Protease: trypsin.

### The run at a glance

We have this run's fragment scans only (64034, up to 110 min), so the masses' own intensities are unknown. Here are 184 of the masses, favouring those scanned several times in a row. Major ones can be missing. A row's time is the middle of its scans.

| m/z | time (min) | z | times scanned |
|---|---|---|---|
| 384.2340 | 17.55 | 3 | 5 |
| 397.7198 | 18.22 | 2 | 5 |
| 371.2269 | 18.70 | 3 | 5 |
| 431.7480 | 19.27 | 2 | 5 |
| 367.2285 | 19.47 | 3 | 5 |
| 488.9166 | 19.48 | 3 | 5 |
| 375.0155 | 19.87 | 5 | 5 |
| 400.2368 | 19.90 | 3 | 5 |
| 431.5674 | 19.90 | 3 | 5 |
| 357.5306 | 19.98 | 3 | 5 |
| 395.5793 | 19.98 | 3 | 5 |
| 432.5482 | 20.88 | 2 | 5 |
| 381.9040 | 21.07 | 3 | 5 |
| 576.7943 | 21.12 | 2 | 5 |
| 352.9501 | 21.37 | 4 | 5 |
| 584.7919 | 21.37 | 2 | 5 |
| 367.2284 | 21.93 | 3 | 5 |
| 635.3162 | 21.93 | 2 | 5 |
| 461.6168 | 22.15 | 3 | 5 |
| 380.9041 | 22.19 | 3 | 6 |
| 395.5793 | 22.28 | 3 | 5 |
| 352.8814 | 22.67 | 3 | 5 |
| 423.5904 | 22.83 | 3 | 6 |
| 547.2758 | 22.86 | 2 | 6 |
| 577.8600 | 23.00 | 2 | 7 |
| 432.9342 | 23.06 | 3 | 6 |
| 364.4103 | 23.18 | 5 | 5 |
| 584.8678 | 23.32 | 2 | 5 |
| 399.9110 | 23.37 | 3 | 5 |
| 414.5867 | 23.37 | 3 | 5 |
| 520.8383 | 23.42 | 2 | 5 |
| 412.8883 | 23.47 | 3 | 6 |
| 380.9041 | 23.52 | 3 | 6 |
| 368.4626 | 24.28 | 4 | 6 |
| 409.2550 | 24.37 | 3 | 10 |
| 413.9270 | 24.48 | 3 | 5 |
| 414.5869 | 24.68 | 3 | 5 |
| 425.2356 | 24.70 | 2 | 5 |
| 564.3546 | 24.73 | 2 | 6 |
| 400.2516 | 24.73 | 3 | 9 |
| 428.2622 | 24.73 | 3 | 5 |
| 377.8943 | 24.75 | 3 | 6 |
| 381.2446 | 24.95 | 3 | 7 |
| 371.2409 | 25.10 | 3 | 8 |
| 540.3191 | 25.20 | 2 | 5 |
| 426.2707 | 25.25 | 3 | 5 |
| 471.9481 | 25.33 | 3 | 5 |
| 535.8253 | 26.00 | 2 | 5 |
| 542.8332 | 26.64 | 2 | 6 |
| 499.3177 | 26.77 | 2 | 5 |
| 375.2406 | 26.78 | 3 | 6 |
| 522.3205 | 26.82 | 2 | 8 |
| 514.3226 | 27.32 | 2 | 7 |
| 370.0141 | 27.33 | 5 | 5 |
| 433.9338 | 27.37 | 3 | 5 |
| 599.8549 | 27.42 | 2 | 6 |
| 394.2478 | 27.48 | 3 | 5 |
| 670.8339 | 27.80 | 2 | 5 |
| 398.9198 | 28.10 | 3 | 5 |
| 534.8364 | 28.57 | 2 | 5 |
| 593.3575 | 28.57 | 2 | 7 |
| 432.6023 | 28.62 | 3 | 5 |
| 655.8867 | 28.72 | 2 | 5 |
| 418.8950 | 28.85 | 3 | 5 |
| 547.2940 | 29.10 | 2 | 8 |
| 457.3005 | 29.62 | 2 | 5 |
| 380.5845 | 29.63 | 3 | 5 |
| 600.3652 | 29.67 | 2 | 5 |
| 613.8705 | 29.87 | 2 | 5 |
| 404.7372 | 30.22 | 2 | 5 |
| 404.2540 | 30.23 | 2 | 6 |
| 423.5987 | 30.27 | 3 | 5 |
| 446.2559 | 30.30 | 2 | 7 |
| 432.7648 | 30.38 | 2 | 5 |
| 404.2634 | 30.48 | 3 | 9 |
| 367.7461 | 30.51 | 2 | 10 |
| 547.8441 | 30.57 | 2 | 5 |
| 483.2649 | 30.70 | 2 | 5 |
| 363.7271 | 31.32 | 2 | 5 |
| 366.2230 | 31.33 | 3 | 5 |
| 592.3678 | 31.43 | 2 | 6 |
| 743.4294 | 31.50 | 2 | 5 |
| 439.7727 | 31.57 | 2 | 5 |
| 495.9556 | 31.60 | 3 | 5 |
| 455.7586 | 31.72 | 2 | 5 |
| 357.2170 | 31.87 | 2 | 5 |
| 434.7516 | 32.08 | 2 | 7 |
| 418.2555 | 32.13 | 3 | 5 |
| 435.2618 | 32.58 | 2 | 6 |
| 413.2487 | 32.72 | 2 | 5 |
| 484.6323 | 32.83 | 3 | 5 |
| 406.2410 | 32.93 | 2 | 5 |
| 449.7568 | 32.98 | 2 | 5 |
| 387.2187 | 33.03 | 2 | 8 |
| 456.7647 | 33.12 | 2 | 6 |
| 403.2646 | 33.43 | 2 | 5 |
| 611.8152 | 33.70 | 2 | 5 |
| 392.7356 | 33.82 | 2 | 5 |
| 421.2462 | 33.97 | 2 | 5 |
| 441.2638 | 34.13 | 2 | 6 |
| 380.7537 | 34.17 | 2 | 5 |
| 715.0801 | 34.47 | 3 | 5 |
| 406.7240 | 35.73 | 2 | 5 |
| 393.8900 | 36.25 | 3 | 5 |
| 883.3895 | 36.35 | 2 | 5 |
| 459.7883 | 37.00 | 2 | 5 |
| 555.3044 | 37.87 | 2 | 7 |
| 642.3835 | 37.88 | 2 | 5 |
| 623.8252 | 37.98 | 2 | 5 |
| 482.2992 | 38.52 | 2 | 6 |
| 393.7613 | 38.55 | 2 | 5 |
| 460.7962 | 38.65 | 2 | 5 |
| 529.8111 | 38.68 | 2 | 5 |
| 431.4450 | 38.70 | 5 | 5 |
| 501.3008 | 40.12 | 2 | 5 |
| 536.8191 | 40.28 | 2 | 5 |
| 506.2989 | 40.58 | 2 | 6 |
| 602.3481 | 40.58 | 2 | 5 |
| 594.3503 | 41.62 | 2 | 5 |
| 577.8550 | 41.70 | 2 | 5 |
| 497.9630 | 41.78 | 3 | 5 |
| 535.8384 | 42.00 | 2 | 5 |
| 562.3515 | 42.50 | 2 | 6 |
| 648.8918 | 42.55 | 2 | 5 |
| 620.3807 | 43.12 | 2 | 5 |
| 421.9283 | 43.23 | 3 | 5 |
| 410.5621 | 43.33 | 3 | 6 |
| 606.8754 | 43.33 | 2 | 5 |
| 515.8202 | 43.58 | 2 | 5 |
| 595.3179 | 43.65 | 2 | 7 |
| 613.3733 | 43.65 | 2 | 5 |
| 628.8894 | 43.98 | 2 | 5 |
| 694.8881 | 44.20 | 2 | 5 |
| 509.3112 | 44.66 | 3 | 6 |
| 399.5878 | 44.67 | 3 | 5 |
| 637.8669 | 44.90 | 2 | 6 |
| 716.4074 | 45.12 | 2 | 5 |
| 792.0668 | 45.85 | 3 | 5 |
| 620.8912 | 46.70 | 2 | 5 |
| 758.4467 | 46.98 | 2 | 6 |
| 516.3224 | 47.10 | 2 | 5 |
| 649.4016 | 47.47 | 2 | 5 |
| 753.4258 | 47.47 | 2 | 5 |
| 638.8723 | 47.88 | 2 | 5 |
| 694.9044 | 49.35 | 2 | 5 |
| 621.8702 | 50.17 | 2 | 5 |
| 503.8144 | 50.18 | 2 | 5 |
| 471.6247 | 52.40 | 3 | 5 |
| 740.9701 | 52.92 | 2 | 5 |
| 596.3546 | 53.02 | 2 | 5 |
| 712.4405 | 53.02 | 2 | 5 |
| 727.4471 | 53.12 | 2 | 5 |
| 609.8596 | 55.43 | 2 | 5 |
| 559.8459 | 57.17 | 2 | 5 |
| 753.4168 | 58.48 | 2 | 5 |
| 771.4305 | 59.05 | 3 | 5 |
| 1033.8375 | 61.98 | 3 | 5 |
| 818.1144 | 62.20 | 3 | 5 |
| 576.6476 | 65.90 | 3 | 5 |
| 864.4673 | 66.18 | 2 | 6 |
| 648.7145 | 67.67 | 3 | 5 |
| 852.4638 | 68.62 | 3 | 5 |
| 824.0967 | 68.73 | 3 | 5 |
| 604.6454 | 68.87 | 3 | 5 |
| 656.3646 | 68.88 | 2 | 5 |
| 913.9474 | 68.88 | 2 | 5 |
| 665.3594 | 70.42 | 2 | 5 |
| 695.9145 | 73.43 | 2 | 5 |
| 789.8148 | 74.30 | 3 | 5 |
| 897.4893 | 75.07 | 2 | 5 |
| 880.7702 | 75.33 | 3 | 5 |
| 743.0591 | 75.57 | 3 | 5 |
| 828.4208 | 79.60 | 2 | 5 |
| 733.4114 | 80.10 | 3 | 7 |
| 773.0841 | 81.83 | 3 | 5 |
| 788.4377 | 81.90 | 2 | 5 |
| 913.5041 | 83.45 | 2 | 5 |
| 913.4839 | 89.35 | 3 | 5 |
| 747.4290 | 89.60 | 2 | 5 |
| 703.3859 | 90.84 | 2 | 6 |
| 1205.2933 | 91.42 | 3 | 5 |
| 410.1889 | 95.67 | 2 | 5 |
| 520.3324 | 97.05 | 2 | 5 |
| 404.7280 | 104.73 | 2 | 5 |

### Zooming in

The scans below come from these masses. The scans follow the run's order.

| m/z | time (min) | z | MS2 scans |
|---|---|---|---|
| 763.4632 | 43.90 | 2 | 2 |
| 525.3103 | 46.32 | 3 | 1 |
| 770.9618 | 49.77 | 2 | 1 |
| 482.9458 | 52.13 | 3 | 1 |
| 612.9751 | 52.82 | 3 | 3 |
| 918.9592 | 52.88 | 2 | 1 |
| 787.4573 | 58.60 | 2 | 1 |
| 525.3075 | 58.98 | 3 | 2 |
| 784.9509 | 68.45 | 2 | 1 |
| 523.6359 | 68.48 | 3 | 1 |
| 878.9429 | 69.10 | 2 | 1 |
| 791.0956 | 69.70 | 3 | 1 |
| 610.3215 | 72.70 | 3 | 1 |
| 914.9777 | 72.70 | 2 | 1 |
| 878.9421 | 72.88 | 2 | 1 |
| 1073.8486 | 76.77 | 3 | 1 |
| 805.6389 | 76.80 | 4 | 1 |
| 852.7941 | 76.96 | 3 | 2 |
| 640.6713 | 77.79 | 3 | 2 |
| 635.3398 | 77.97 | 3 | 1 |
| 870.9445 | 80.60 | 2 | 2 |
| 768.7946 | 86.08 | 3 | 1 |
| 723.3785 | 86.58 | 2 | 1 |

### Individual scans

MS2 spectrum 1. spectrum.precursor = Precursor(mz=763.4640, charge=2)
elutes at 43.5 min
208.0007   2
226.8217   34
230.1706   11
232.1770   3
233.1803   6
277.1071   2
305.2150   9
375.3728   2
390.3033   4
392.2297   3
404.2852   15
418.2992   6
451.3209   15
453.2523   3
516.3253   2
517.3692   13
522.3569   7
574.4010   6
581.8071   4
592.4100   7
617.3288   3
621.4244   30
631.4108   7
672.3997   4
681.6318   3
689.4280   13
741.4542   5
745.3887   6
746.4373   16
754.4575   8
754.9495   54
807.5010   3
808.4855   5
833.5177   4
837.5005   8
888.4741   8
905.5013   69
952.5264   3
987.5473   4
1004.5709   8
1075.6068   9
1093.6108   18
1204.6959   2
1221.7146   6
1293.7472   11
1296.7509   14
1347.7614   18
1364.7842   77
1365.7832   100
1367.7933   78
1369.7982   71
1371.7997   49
Likeliest peptide: [TMTpro]-IRDTDVAK[TMTpro] (prob. 99%)
Fragment ions: whole tag 305.22, a1 390.30, b1 418.30, y1 451.32, b5^2+ 453.25, y2 522.36, b2 574.40, y3 621.42, b3-NH3 672.40, b3 689.43, precursor-H2O^2+ 754.46, precursor-NH3^2+ 754.95, y5 837.50, b5-NH3 888.47, b5 905.50, y6 952.53, b6-NH3 987.55, b6 1004.57, b7 1075.61

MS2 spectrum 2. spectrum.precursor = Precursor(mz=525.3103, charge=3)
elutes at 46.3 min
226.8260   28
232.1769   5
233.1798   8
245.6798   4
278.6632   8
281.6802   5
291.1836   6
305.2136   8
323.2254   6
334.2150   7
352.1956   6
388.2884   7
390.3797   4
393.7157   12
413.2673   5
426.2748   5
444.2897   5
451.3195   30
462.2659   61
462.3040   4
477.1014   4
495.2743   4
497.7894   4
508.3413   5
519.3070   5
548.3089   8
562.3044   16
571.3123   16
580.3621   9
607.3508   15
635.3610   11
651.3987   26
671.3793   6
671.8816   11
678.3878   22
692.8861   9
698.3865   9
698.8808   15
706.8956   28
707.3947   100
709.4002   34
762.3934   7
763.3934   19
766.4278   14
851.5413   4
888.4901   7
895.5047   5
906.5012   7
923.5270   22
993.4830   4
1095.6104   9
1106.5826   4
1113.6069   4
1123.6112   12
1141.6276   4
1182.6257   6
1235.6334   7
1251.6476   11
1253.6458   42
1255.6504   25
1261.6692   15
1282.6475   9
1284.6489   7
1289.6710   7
Likeliest peptide: [TMTpro]-RYAIDAEK[TMTpro] (prob. 98%)
Fragment ions: y2-H2O^2+ 281.68, whole tag 305.21, y1 451.32, b5^2+ 462.27, b6^2+ 497.79, precursor-H2O^3+ 519.31, y7-H2O^2+ 548.31, b7^2+ 562.30, y2 580.36, b2-NH3 607.35, y3 651.40, b3-NH3 678.39, y4 766.43, b5-NH3 906.50, b5 923.53, y7-H2O 1095.61, b7-NH3 1106.58, y7 1113.61, b7 1123.61

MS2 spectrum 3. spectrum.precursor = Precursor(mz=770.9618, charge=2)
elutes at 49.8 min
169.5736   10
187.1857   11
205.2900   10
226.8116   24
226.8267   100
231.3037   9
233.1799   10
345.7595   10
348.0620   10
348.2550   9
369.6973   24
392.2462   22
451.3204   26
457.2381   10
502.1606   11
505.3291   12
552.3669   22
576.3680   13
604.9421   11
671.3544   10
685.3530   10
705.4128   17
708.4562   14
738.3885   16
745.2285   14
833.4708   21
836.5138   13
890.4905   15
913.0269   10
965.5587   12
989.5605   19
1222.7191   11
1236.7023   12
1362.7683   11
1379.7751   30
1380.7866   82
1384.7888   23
Likeliest peptide: [TMTpro]-SLAEQGVTK[TMTpro] (prob. 99%)
Fragment ions: b1 392.25, y1 451.32, b2 505.33, y2 552.37, b3 576.37, b4 705.41, y4 708.46, b5 833.47, y5 836.51, b6 890.49, y6 965.56, b7 989.56

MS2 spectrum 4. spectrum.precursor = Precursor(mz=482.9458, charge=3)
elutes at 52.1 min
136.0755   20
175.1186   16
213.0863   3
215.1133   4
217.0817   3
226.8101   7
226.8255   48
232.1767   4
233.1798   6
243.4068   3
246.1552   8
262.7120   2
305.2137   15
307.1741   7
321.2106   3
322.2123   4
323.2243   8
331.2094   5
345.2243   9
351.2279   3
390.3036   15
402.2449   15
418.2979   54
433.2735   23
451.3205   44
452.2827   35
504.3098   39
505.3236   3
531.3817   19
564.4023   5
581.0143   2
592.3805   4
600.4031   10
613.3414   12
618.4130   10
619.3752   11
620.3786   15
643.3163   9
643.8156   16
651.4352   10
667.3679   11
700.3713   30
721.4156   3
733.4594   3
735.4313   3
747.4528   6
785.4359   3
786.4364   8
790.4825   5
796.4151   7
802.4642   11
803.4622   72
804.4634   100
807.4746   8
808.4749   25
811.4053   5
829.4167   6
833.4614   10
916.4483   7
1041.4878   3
Likeliest peptide: [TMTpro]-IISESGT[Dehydrated]AAGVR (prob. 80%) / another sequence or form (prob. 20%)
Fragment ions: y1 175.12, whole tag 305.21, y7^2+ 307.17, y3 331.21, a1 390.30, y4 402.24, b1 418.30, b2 531.38, b3-H2O 600.40, y7 613.34, b3 618.41, y8 700.37, b4 747.45, y9-H2O 811.41, y9 829.42, y10 916.45

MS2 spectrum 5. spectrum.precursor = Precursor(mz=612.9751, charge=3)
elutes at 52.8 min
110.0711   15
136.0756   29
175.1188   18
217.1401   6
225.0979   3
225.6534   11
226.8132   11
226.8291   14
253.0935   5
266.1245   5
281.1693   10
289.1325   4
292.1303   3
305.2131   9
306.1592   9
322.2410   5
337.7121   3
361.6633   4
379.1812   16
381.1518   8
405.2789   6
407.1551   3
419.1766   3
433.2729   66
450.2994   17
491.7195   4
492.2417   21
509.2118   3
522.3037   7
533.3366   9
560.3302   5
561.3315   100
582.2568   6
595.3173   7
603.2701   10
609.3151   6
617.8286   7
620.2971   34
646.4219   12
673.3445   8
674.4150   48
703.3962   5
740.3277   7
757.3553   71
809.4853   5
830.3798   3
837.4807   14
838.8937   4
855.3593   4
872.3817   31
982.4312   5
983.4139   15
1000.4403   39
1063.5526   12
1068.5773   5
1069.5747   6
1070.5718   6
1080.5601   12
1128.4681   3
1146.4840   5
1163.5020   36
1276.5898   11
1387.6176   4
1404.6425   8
Likeliest peptide: [TMTpro]-QQLYQDHQWMR (prob. 99%)
Fragment ions: imm. H 110.07, imm. Y 136.08, y1 175.12, internal DH-CO 225.10, internal DH 253.09, internal HQ 266.12, y2-NH3 289.13, internal YQ 292.13, whole tag 305.21, y2 306.16, y5^2+ 379.18, internal QDH 381.15, a1 405.28, internal YQD 407.16, b1 433.27, y7-H2O^2+ 491.72, y3 492.24, internal QDHQ 509.21, a2 533.34, b2 561.33, y8^2+ 582.26, y4-NH3 603.27, b7^2+ 609.32, y4 620.30, a3 646.42, b8^2+ 673.34, b3 674.42, y5-NH3 740.33, y5 757.36, a4 809.49, b4 837.48, y6-NH3 855.36, y6 872.38, y7-H2O 982.43, y7-NH3 983.41, y7 1000.44, b6 1080.56, y8-NH3 1146.48, y8 1163.50, y9 1276.59, y10-NH3 1387.62, y10 1404.64

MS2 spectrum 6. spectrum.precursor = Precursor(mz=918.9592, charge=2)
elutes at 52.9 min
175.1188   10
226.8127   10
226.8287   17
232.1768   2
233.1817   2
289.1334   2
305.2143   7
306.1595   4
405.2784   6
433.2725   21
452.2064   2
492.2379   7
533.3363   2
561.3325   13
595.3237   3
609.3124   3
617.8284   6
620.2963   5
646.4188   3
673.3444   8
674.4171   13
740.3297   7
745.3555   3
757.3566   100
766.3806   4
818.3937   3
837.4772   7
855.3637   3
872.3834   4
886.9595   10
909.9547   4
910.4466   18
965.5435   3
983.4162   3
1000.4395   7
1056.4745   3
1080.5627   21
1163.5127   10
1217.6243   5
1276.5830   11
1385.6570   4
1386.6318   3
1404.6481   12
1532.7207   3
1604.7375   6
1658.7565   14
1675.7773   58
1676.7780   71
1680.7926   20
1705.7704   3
The same neutral mass as scan 5, in a different charge state and at about the same time. The peaks in common include scan 5's y3, y4, y5, y6, y7, y8, y9 and y10.
Likeliest peptide: [TMTpro]-QQLYQDHQWMR (prob. 99%)
Fragment ions: y1 175.12, y2-NH3 289.13, whole tag 305.21, y2 306.16, a1 405.28, b1 433.27, internal HQW 452.21, y3 492.24, a2 533.34, b2 561.33, b7^2+ 609.31, y4 620.30, a3 646.42, b8^2+ 673.34, b3 674.42, y5-NH3 740.33, y5 757.36, b9^2+ 766.38, b4 837.48, y6-NH3 855.36, y6 872.38, precursor-H2O^2+ 909.95, precursor-NH3^2+ 910.45, b5 965.54, y7-NH3 983.42, y7 1000.44, b6 1080.56, y8 1163.51, b7 1217.62, y9 1276.58, y10-H2O 1386.63, y10 1404.65

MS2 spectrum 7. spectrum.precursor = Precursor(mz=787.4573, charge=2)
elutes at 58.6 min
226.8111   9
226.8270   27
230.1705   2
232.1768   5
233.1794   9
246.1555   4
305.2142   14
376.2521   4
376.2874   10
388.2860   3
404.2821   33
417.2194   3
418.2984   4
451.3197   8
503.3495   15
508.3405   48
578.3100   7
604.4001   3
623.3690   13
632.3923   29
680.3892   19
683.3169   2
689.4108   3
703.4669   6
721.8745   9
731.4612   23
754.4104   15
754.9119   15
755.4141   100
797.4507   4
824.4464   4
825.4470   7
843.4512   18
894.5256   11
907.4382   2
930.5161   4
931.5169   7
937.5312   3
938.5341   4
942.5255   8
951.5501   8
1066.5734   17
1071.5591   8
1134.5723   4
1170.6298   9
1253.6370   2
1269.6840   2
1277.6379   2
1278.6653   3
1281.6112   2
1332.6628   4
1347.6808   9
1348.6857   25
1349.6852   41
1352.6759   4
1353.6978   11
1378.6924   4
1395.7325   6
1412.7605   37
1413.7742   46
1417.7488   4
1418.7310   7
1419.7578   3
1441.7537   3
Likeliest peptide: [TMTpro]-VVEVYGN[Deamidated]GK[TMTpro] (prob. 99%)
Fragment ions: whole tag 305.21, a1 376.29, b1 404.28, y1 451.32, b2 503.35, y2 508.34, a3 604.40, y3 623.37, b3 632.39, y4 680.39, a4 703.47, b4 731.46, y5 843.45, b5 894.53, y6 942.53, b6 951.55, b7 1066.57, y7 1071.56, y8 1170.63

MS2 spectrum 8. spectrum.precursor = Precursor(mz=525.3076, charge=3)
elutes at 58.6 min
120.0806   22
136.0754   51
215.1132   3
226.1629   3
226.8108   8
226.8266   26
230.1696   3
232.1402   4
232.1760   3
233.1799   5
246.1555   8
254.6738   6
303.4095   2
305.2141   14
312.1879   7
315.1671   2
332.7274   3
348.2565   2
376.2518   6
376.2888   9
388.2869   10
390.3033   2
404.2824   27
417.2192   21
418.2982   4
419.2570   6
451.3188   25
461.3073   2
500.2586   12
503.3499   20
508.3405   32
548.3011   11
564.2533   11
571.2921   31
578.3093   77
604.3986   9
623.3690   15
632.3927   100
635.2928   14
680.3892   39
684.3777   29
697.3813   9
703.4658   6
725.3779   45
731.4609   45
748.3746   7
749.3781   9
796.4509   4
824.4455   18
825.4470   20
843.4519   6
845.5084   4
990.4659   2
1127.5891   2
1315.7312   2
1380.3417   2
Same neutral mass as scan 7, at another charge and at about the same time. Shared peaks include scan 7's b2, b3, b4, y1, y2, y3, y4 and y5.
Likeliest peptide: [TMTpro]-VVEVYGN[Deamidated]GK[TMTpro] (prob. 99%)
Fragment ions: imm. Y 136.08, y1^2+ 226.16, y2^2+ 254.67, whole tag 305.21, y3^2+ 312.19, a1 376.29, b1 404.28, y1 451.32, b2 503.35, y2 508.34, a3 604.40, y3 623.37, b3 632.39, y4 680.39, a4 703.47, b4 731.46, y5 843.45

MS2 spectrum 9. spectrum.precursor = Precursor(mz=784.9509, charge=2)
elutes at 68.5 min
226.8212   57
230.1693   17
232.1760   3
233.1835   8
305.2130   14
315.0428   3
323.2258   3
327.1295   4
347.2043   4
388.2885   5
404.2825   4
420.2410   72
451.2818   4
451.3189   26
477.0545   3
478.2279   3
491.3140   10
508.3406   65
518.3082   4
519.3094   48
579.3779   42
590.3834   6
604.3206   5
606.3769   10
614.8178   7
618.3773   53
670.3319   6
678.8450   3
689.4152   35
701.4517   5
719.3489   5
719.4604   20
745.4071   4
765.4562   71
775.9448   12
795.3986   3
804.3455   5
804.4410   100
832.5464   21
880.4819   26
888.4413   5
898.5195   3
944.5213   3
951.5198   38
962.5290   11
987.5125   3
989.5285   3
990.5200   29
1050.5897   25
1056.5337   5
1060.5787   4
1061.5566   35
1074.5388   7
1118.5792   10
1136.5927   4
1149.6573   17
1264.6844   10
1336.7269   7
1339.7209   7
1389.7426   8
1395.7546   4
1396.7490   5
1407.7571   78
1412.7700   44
Likeliest peptide: [TMTpro]-DVVADWAGK[TMTpro] (prob. 99%)
Fragment ions: whole tag 305.21, b1 420.24, y1 451.32, a2 491.31, y2 508.34, b2 519.31, y3 579.38, a3 590.38, b3 618.38, b4 689.42, y4 765.46, precursor-H2O^2+ 775.94, b5 804.44, y5 880.48, y6 951.52, a6 962.53, b6 990.52, y7 1050.59, b7 1061.56, b8 1118.58, y8 1149.66

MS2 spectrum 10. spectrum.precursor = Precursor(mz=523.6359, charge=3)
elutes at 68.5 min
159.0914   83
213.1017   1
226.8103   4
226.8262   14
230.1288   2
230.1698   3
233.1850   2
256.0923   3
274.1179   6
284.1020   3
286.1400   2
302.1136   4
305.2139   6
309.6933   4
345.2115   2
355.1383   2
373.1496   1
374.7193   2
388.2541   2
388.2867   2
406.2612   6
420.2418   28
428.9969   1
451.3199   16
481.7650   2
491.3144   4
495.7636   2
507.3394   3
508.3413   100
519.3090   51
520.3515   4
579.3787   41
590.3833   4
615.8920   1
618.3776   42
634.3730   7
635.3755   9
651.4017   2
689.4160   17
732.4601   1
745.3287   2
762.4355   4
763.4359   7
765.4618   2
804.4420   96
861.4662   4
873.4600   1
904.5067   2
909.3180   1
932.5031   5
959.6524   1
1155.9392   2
Same neutral mass as scan 9, at another charge and at about the same time. Shared peaks include scan 9's b2, b3, b4, b5, y1, y2, y3 and y4.
Likeliest peptide: [TMTpro]-DVVADWAGK[TMTpro] (prob. 99%)
Fragment ions: imm. W 159.09, internal DW-CO 274.12, internal VAD 286.14, internal DW 302.11, whole tag 305.21, internal ADW 373.15, y4-NH3^2+ 374.72, b1 420.24, y1 451.32, a2 491.31, y2 508.34, b2 519.31, y3 579.38, a3 590.38, b3 618.38, b4 689.42, y4 765.46, b5 804.44

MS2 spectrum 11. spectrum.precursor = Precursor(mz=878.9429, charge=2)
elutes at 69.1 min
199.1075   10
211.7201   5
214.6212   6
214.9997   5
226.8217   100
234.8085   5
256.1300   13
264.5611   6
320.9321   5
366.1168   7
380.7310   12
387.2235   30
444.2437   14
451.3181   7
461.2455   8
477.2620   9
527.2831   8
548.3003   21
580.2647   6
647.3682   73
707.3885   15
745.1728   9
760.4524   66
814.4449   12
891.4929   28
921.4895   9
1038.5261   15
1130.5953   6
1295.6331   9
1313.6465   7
Likeliest peptide: [TMTpro]-GDAVIMM[Oxidation]SSTGPTGI (prob. 98%)
Fragment ions: internal PT 199.11, internal TGP 256.13, internal MM[Oxidation]S 366.12, y4 387.22, y5 444.24, b2 477.26, y6-H2O 527.28, b3 548.30, b4 647.37, b5 760.45, b6 891.49, b7 1038.53, b10-H2O 1295.63, b10 1313.65

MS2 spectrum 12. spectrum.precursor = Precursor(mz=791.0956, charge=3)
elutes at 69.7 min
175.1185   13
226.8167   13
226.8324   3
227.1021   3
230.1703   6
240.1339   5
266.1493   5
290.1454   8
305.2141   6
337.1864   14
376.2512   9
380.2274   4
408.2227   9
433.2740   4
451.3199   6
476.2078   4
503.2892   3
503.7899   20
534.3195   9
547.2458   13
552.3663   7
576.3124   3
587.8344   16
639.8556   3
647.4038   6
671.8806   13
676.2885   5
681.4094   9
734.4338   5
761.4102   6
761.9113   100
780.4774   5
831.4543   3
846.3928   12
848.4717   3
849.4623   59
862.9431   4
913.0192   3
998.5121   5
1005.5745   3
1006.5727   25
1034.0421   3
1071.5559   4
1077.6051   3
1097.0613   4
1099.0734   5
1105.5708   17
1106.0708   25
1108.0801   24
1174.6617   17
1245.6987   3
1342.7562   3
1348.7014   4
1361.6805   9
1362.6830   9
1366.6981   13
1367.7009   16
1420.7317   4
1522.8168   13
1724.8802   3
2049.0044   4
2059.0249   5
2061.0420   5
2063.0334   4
Likeliest peptide: [TMTpro]-AGTISDPFK[TMTpro]GIEAGEDR (prob. 99%)
Fragment ions: y1 175.12, y2 290.15, whole tag 305.21, b1 376.25, b2 433.27, y4 476.21, b3 534.32, y5 547.25, y9^2+ 639.86, b4 647.40, y6 676.29, b5 734.43, y11^2+ 761.91, b6-H2O 831.45, y8 846.39, b6 849.46, y13^2+ 862.94, b12^2+ 913.02, y16^2+ 998.51, b16^2+ 1099.07, y11 1522.82, y13 1724.88

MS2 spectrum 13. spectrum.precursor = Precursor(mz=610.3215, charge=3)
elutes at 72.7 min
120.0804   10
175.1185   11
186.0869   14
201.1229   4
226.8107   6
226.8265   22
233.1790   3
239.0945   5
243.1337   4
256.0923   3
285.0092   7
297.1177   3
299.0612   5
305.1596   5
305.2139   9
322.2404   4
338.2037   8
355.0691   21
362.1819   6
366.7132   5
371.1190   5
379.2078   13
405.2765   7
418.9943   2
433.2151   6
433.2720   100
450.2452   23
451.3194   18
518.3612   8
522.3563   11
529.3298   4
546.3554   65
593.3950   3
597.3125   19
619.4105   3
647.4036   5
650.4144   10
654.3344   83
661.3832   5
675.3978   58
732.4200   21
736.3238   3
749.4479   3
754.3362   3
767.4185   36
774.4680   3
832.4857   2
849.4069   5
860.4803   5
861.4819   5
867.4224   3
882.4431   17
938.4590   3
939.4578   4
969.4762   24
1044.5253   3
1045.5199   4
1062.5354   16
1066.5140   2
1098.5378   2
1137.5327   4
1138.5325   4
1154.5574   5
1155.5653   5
Likeliest peptide: [TMTpro]-QLEGQSDLGFAGFR (prob. 99%)
Fragment ions: imm. F 120.08, y1 175.12, internal GQ 186.09, internal LE 243.13, y2-NH3 305.16, whole tag 305.21, y3-NH3 362.18, y3 379.21, a1 405.28, y4-NH3 433.22, b1 433.27, y4 450.25, a2 518.36, b2-NH3 529.33, b2 546.36, y5 597.31, a3 647.40, y6 654.33, b3 675.40, b4 732.42, y7 767.42, a5 832.49, b5 860.48, b5 13C 861.48, y8 882.44, y9 969.48, b7-H2O 1044.53, b7 1062.54, y11-NH3 1137.53, y11-NH3 13C 1138.53, y11 1154.56, y11 13C 1155.57

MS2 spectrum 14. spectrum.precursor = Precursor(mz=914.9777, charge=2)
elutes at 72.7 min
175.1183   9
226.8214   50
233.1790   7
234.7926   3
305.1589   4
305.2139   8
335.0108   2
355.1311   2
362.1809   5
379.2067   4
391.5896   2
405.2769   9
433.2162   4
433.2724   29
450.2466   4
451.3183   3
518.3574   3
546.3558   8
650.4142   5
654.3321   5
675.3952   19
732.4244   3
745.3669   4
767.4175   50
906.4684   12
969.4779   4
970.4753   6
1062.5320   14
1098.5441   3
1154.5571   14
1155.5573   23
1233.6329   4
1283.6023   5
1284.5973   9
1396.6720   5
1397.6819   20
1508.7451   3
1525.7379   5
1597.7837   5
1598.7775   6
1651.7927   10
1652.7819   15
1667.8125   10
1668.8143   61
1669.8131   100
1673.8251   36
Same neutral mass as scan 13, in a different charge state and at about the same time. The peaks in common include scan 13's b7, y1, y3, y4, y6, y7, y9 and y11.
Likeliest peptide: [TMTpro]-QLEGQSDLGFAGFR (prob. 99%)
Fragment ions: y1 175.12, y2-NH3 305.16, whole tag 305.21, y3-NH3 362.18, y3 379.21, a1 405.28, y4-NH3 433.22, b1 433.27, y4 450.25, a2 518.36, b2 546.36, y6 654.33, b3 675.40, b4 732.42, y7 767.42, precursor-NH3^2+ 906.47, y9 969.48, b7 1062.53, y11 1154.56, y12 1283.60, y13 1396.67

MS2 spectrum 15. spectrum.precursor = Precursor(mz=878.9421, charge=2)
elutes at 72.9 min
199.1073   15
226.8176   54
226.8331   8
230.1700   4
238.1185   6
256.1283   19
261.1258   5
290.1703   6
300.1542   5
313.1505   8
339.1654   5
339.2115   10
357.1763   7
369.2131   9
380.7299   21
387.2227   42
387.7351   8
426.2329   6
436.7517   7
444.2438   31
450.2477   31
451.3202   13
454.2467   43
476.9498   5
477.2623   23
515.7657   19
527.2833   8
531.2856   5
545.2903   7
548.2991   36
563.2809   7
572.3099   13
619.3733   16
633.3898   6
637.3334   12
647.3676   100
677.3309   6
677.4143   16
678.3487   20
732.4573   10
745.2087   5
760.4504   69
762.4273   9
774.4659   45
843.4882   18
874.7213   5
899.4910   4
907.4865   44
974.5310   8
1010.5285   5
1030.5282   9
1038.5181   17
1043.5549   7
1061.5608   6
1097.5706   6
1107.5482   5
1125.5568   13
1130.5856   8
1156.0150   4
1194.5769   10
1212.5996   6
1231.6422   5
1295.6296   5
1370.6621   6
The same precursor as scan 11, but 4 min later. A modification may sit on another residue here, which would move the fragments between the two sites. Recurring here: that scan's b2, b3, b4, b5, b7, y4 and y5.
Likeliest peptide: [TMTpro]-GDAVIM[Oxidation]MSSTGPTGI (prob. 99%)
Fragment ions: internal PT 199.11, internal TGP-H2O 238.12, internal TGP 256.13, internal IM[Oxidation] 261.13, y3 290.17, internal GPTG 313.15, internal TGPT 357.18, y4-H2O 369.21, y4 387.22, y5-H2O 426.23, y5 444.24, b2 477.26, y6-H2O 527.28, y6 545.29, b3 548.30, a4 619.37, b4 647.37, a5 732.46, b5 760.45, b6-CH4SO 843.49, b6 907.49, b7-CH4SO 974.53, a7 1010.53, b7 1038.52, b8-CH4SO 1061.56, b8-H2O 1107.55, b8 1125.56, b9-H2O 1194.58, b9 1212.60, b10-H2O 1295.63, b11 1370.66
Likely co-fragmented peptide: [TMTpro]-TVQEHMIETLQNMPPEK[TMTpro] (3+), giving y1 451.32, b3 633.39, y3 677.41, b4 762.43, y4 774.47, b5 899.49, b6 1030.53

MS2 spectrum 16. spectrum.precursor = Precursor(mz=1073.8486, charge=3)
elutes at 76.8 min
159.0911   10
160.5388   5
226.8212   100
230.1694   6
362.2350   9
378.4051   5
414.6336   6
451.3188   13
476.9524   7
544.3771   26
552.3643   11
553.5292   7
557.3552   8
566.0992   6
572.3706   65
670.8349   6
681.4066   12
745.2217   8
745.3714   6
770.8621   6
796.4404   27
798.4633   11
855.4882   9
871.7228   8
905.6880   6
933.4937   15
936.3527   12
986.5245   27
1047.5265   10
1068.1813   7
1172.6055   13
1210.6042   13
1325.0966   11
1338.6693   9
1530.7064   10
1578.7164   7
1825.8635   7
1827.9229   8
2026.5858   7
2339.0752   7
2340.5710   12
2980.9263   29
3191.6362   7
Likeliest peptide: [TMTpro]-GPIPEGMWGYDATAMQYNHDETK[TMTpro] (prob. 99%)
Fragment ions: imm. W 159.09, b1 362.24, y1 451.32, a3 544.38, y2 552.36, b3 572.37, y3 681.41, y10^2+ 770.86, y4 796.44, b5 798.46, b6 855.49, y5 933.49, b7 986.52, y6 1047.53, precursor-NH3^3+ 1068.18, b8 1172.61, y7 1210.60, y8 1338.67

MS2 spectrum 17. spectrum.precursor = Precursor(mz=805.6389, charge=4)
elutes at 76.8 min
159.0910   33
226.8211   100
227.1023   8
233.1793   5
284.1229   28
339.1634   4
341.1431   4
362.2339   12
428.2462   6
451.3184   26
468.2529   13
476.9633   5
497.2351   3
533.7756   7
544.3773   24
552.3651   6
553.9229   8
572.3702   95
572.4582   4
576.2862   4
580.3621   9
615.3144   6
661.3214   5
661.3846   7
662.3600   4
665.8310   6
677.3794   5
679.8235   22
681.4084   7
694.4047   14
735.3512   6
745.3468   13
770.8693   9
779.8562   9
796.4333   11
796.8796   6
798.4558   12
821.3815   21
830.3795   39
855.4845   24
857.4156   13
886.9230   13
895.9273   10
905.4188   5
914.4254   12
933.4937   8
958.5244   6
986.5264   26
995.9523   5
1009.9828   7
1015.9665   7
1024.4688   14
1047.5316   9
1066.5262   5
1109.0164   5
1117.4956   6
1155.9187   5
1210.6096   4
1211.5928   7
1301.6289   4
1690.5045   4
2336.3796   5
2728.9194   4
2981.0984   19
Same neutral mass as scan 16, in a different charge state and at about the same time. Recurring here: scan 16's y1, y2, y3, y4, y5, y6, y7 and y10^2+.
Likeliest peptide: [TMTpro]-GPIPEGMWGYDATAMQYNHDETK[TMTpro] (prob. 99%)
Fragment ions: imm. W 159.09, internal PE 227.10, internal PEG 284.12, b1 362.23, y1 451.32, a3 544.38, y2 552.37, b3 572.37, y8-NH3^2+ 661.32, y3 681.41, y9^2+ 735.35, y16^3+ 745.35, y10^2+ 770.87, y4 796.43, b5 798.46, b6 855.48, y13-H2O^2+ 905.42, y13^2+ 914.43, y5 933.49, a7 958.52, b7 986.53, y14^2+ 995.95, y15^2+ 1024.47, y6 1047.53, y16^2+ 1117.50, y7 1210.61

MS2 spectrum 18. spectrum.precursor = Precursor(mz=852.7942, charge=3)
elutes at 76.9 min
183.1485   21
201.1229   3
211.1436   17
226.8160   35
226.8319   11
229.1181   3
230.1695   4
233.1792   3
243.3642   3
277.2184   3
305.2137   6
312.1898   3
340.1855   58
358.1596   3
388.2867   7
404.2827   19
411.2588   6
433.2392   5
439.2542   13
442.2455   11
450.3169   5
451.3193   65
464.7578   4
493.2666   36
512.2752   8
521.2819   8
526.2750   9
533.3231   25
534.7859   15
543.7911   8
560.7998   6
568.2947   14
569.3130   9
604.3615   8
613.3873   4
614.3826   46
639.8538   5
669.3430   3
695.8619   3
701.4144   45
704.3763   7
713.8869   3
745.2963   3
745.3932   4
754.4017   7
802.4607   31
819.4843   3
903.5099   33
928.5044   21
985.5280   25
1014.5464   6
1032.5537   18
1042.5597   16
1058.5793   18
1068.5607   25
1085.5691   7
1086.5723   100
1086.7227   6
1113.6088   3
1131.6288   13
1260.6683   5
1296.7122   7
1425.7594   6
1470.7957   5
Likeliest peptide: no peptide assigned

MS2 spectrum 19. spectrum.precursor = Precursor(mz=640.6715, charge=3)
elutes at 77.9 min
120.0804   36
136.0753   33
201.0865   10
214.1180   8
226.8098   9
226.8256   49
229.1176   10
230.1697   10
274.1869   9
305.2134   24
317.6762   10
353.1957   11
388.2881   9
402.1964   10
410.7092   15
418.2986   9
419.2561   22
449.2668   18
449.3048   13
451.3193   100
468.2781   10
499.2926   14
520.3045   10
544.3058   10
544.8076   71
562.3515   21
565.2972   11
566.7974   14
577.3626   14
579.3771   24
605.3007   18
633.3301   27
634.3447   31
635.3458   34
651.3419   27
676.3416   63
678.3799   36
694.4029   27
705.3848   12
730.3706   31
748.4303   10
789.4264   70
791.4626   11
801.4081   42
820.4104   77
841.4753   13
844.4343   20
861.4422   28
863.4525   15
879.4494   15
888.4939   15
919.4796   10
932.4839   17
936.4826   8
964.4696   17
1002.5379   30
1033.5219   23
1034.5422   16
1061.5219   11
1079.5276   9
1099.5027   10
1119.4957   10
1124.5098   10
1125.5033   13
Likeliest peptide: [TMTpro]-GSW[Oxidation]LDAEFDQK[TMTpro] (prob. 70%) / another sequence or form (prob. 30%)
Fragment ions: imm. F 120.08, whole tag 305.21, b2 449.27, y1 451.32, y2-NH3 562.35, y2 579.38, b3-H2O 633.33, b3 651.34, y3 694.40, y4 841.48, b5-H2O 861.44, b5 879.45, b6-H2O 932.48, b7-H2O 1061.52, b7 1079.53

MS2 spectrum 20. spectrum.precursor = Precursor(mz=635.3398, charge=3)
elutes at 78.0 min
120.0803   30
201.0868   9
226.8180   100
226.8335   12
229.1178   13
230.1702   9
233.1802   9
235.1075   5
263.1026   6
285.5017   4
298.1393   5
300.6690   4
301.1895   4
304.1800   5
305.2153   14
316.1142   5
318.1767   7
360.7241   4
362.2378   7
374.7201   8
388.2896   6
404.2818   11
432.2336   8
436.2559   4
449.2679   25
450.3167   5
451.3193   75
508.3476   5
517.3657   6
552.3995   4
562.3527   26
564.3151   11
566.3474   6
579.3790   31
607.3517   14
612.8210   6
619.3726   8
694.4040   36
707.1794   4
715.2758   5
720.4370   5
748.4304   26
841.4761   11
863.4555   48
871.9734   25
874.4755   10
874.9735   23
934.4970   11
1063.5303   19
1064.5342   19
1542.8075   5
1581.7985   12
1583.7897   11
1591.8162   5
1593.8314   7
Likeliest peptide: [TMTpro]-GSWLDAEFDQK[TMTpro] (prob. 99%)
Fragment ions: imm. F 120.08, internal AE 201.09, internal LD 229.12, internal FD-CO 235.11, internal FD 263.10, whole tag 305.22, internal DAE 316.11, b1 362.24, b2 449.27, y1 451.32, y2-NH3 562.35, y2 579.38, a3 607.35, y3 694.40, a4 720.44, b4 748.43, y4 841.48, b5 863.46, b6 934.50, b7 1063.53, b7 13C 1064.53

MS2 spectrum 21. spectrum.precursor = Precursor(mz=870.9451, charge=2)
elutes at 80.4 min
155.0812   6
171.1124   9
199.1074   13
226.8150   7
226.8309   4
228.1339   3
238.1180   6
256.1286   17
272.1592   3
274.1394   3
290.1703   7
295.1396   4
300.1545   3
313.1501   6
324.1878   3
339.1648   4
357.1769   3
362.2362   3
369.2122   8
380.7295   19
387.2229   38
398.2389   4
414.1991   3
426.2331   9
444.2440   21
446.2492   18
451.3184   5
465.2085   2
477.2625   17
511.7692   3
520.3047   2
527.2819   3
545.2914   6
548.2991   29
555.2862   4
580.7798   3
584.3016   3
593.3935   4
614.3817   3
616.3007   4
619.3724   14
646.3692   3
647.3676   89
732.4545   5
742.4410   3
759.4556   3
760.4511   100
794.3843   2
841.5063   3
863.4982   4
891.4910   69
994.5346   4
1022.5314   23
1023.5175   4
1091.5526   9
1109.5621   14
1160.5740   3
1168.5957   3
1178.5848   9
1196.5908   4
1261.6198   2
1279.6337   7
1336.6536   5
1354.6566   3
Compared with scan 15, this peptide measures about 15.99 Da lighter. Shared peaks include that scan's b2, b3, b4, b5, y3, y4, y5 and y6. Moved by the same mass: scan 15's b6 to 891.49, b7 to 1022.53, b8 to 1109.56, b9 to 1196.59, b11 to 1354.66.
Likeliest peptide: [TMTpro]-GDAVIMMSSTGPTGI (prob. 99%)
Fragment ions: internal GP 155.08, y2-H2O 171.11, internal PT 199.11, internal TGP-H2O 238.12, internal TGP 256.13, y3-H2O 272.16, y3 290.17, internal GPTG 313.15, internal TGPT 357.18, b1 362.24, y4-H2O 369.21, y4 387.22, y5-H2O 426.23, y5 444.24, b2 477.26, a3 520.30, y6-H2O 527.28, y6 545.29, b3 548.30, a4 619.37, b4 647.37, a5 732.45, b5-H2O 742.44, b5 760.45, a6 863.50, b6 891.49, a7 994.53, b7 1022.53, b8-H2O 1091.55, b8 1109.56, a9 1168.60, b9-H2O 1178.58, b9 1196.59, b10-H2O 1279.63, b11-H2O 1336.65, b11 1354.66

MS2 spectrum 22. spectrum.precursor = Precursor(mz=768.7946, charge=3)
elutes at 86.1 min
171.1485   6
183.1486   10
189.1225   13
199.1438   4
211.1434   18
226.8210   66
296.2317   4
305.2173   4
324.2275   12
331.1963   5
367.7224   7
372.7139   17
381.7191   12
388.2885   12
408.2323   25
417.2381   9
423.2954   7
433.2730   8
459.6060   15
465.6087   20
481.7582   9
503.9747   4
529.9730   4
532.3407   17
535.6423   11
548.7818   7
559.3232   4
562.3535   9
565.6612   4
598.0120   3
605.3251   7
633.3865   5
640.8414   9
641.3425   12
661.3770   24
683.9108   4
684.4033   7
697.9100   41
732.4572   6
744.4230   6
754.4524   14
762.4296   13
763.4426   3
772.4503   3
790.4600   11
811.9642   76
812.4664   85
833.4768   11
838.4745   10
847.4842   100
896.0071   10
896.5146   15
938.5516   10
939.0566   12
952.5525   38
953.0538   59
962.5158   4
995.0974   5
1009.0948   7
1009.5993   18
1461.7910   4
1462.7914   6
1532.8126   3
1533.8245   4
Likeliest peptide: [TMTpro]-GAVETAEK[TMTpro]LDAPLIVVA (prob. 99%)
Fragment ions: y2 189.12, internal PLI 324.23, internal PLIV 423.30, b2 433.27, b3 532.34, a4 633.39, b4 661.38, b8^2+ 697.91, internal K[TMTpro]LDA 732.46, b5-H2O 744.42, b9^2+ 754.45, b5 762.43, internal EK[TMTpro]LD 790.46, b10^2+ 811.96, b10^2+ 13C 812.47, b11-H2O^2+ 838.47, b11^2+ 847.48, b12^2+ 896.01, b12^2+ 13C 896.51, b13^2+ 952.55, b13^2+ 13C 953.05, b7 962.52, b14^2+ 1009.09

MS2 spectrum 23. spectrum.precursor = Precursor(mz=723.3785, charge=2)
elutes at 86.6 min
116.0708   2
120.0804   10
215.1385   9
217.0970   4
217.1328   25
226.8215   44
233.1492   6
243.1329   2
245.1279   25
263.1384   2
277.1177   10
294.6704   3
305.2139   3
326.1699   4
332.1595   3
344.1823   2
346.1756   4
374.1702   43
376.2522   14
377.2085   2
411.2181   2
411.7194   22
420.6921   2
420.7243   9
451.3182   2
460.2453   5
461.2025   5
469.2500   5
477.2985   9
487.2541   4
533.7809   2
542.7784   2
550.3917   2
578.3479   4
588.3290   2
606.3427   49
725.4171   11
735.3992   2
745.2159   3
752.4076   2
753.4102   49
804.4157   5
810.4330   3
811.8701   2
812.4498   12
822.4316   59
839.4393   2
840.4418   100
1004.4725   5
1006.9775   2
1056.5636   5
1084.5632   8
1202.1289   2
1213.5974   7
Likeliest peptide: [TMTpro]-ATEFSPFELT (prob. 99%)
Fragment ions: imm. F 120.08, y2-H2O 215.14, internal PF-CO 217.13, y2 233.15, internal EL 243.13, internal PF 245.13, internal EF 277.12, whole tag 305.21, internal FSP 332.16, y3-H2O 344.18, internal PFE 374.17, b1 376.25, internal EFSP 461.20, b2 477.30, internal PFEL 487.25, a3 578.35, b3-H2O 588.33, b3 606.34, a4 725.42, b4-H2O 735.40, b4 753.41, a5 812.45, b5-H2O 822.43, b5 840.44, a7 1056.56, b7 1084.56, b8 1213.60

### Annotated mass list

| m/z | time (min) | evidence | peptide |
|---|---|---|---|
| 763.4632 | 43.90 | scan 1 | [TMTpro]-IRDTDVAK[TMTpro] |
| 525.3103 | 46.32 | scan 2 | [TMTpro]-RYAIDAEK[TMTpro] |
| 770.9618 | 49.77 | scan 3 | [TMTpro]-SLAEQGVTK[TMTpro] |
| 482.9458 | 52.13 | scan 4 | [TMTpro]-IISESGT[Dehydrated]AAGVR (uncertain) |
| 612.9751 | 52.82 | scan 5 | [TMTpro]-QQLYQDHQWMR |
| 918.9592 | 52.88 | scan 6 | [TMTpro]-QQLYQDHQWMR |
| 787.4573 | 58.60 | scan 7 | [TMTpro]-VVEVYGN[Deamidated]GK[TMTpro] |
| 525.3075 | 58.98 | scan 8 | [TMTpro]-VVEVYGN[Deamidated]GK[TMTpro] |
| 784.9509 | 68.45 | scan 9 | [TMTpro]-DVVADWAGK[TMTpro] |
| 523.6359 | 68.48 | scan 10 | [TMTpro]-DVVADWAGK[TMTpro] |
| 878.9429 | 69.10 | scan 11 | [TMTpro]-GDAVIMM[Oxidation]SSTGPTGI |
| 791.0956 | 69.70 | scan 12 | [TMTpro]-AGTISDPFK[TMTpro]GIEAGEDR |
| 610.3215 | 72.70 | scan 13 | [TMTpro]-QLEGQSDLGFAGFR |
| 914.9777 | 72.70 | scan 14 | [TMTpro]-QLEGQSDLGFAGFR |
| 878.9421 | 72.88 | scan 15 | [TMTpro]-GDAVIM[Oxidation]MSSTGPTGI |
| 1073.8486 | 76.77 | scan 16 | [TMTpro]-GPIPEGMWGYDATAMQYNHDETK[TMTpro] |
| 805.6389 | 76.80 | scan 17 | [TMTpro]-GPIPEGMWGYDATAMQYNHDETK[TMTpro] |
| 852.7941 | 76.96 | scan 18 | unlabelled |
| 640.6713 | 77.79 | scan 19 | [TMTpro]-GSW[Oxidation]LDAEFDQK[TMTpro] (uncertain) |
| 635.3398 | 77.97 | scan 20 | [TMTpro]-GSWLDAEFDQK[TMTpro] |
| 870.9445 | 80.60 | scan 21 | [TMTpro]-GDAVIMMSSTGPTGI |
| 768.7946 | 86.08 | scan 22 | [TMTpro]-GAVETAEK[TMTpro]LDAPLIVVA |
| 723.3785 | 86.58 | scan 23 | [TMTpro]-ATEFSPFELT |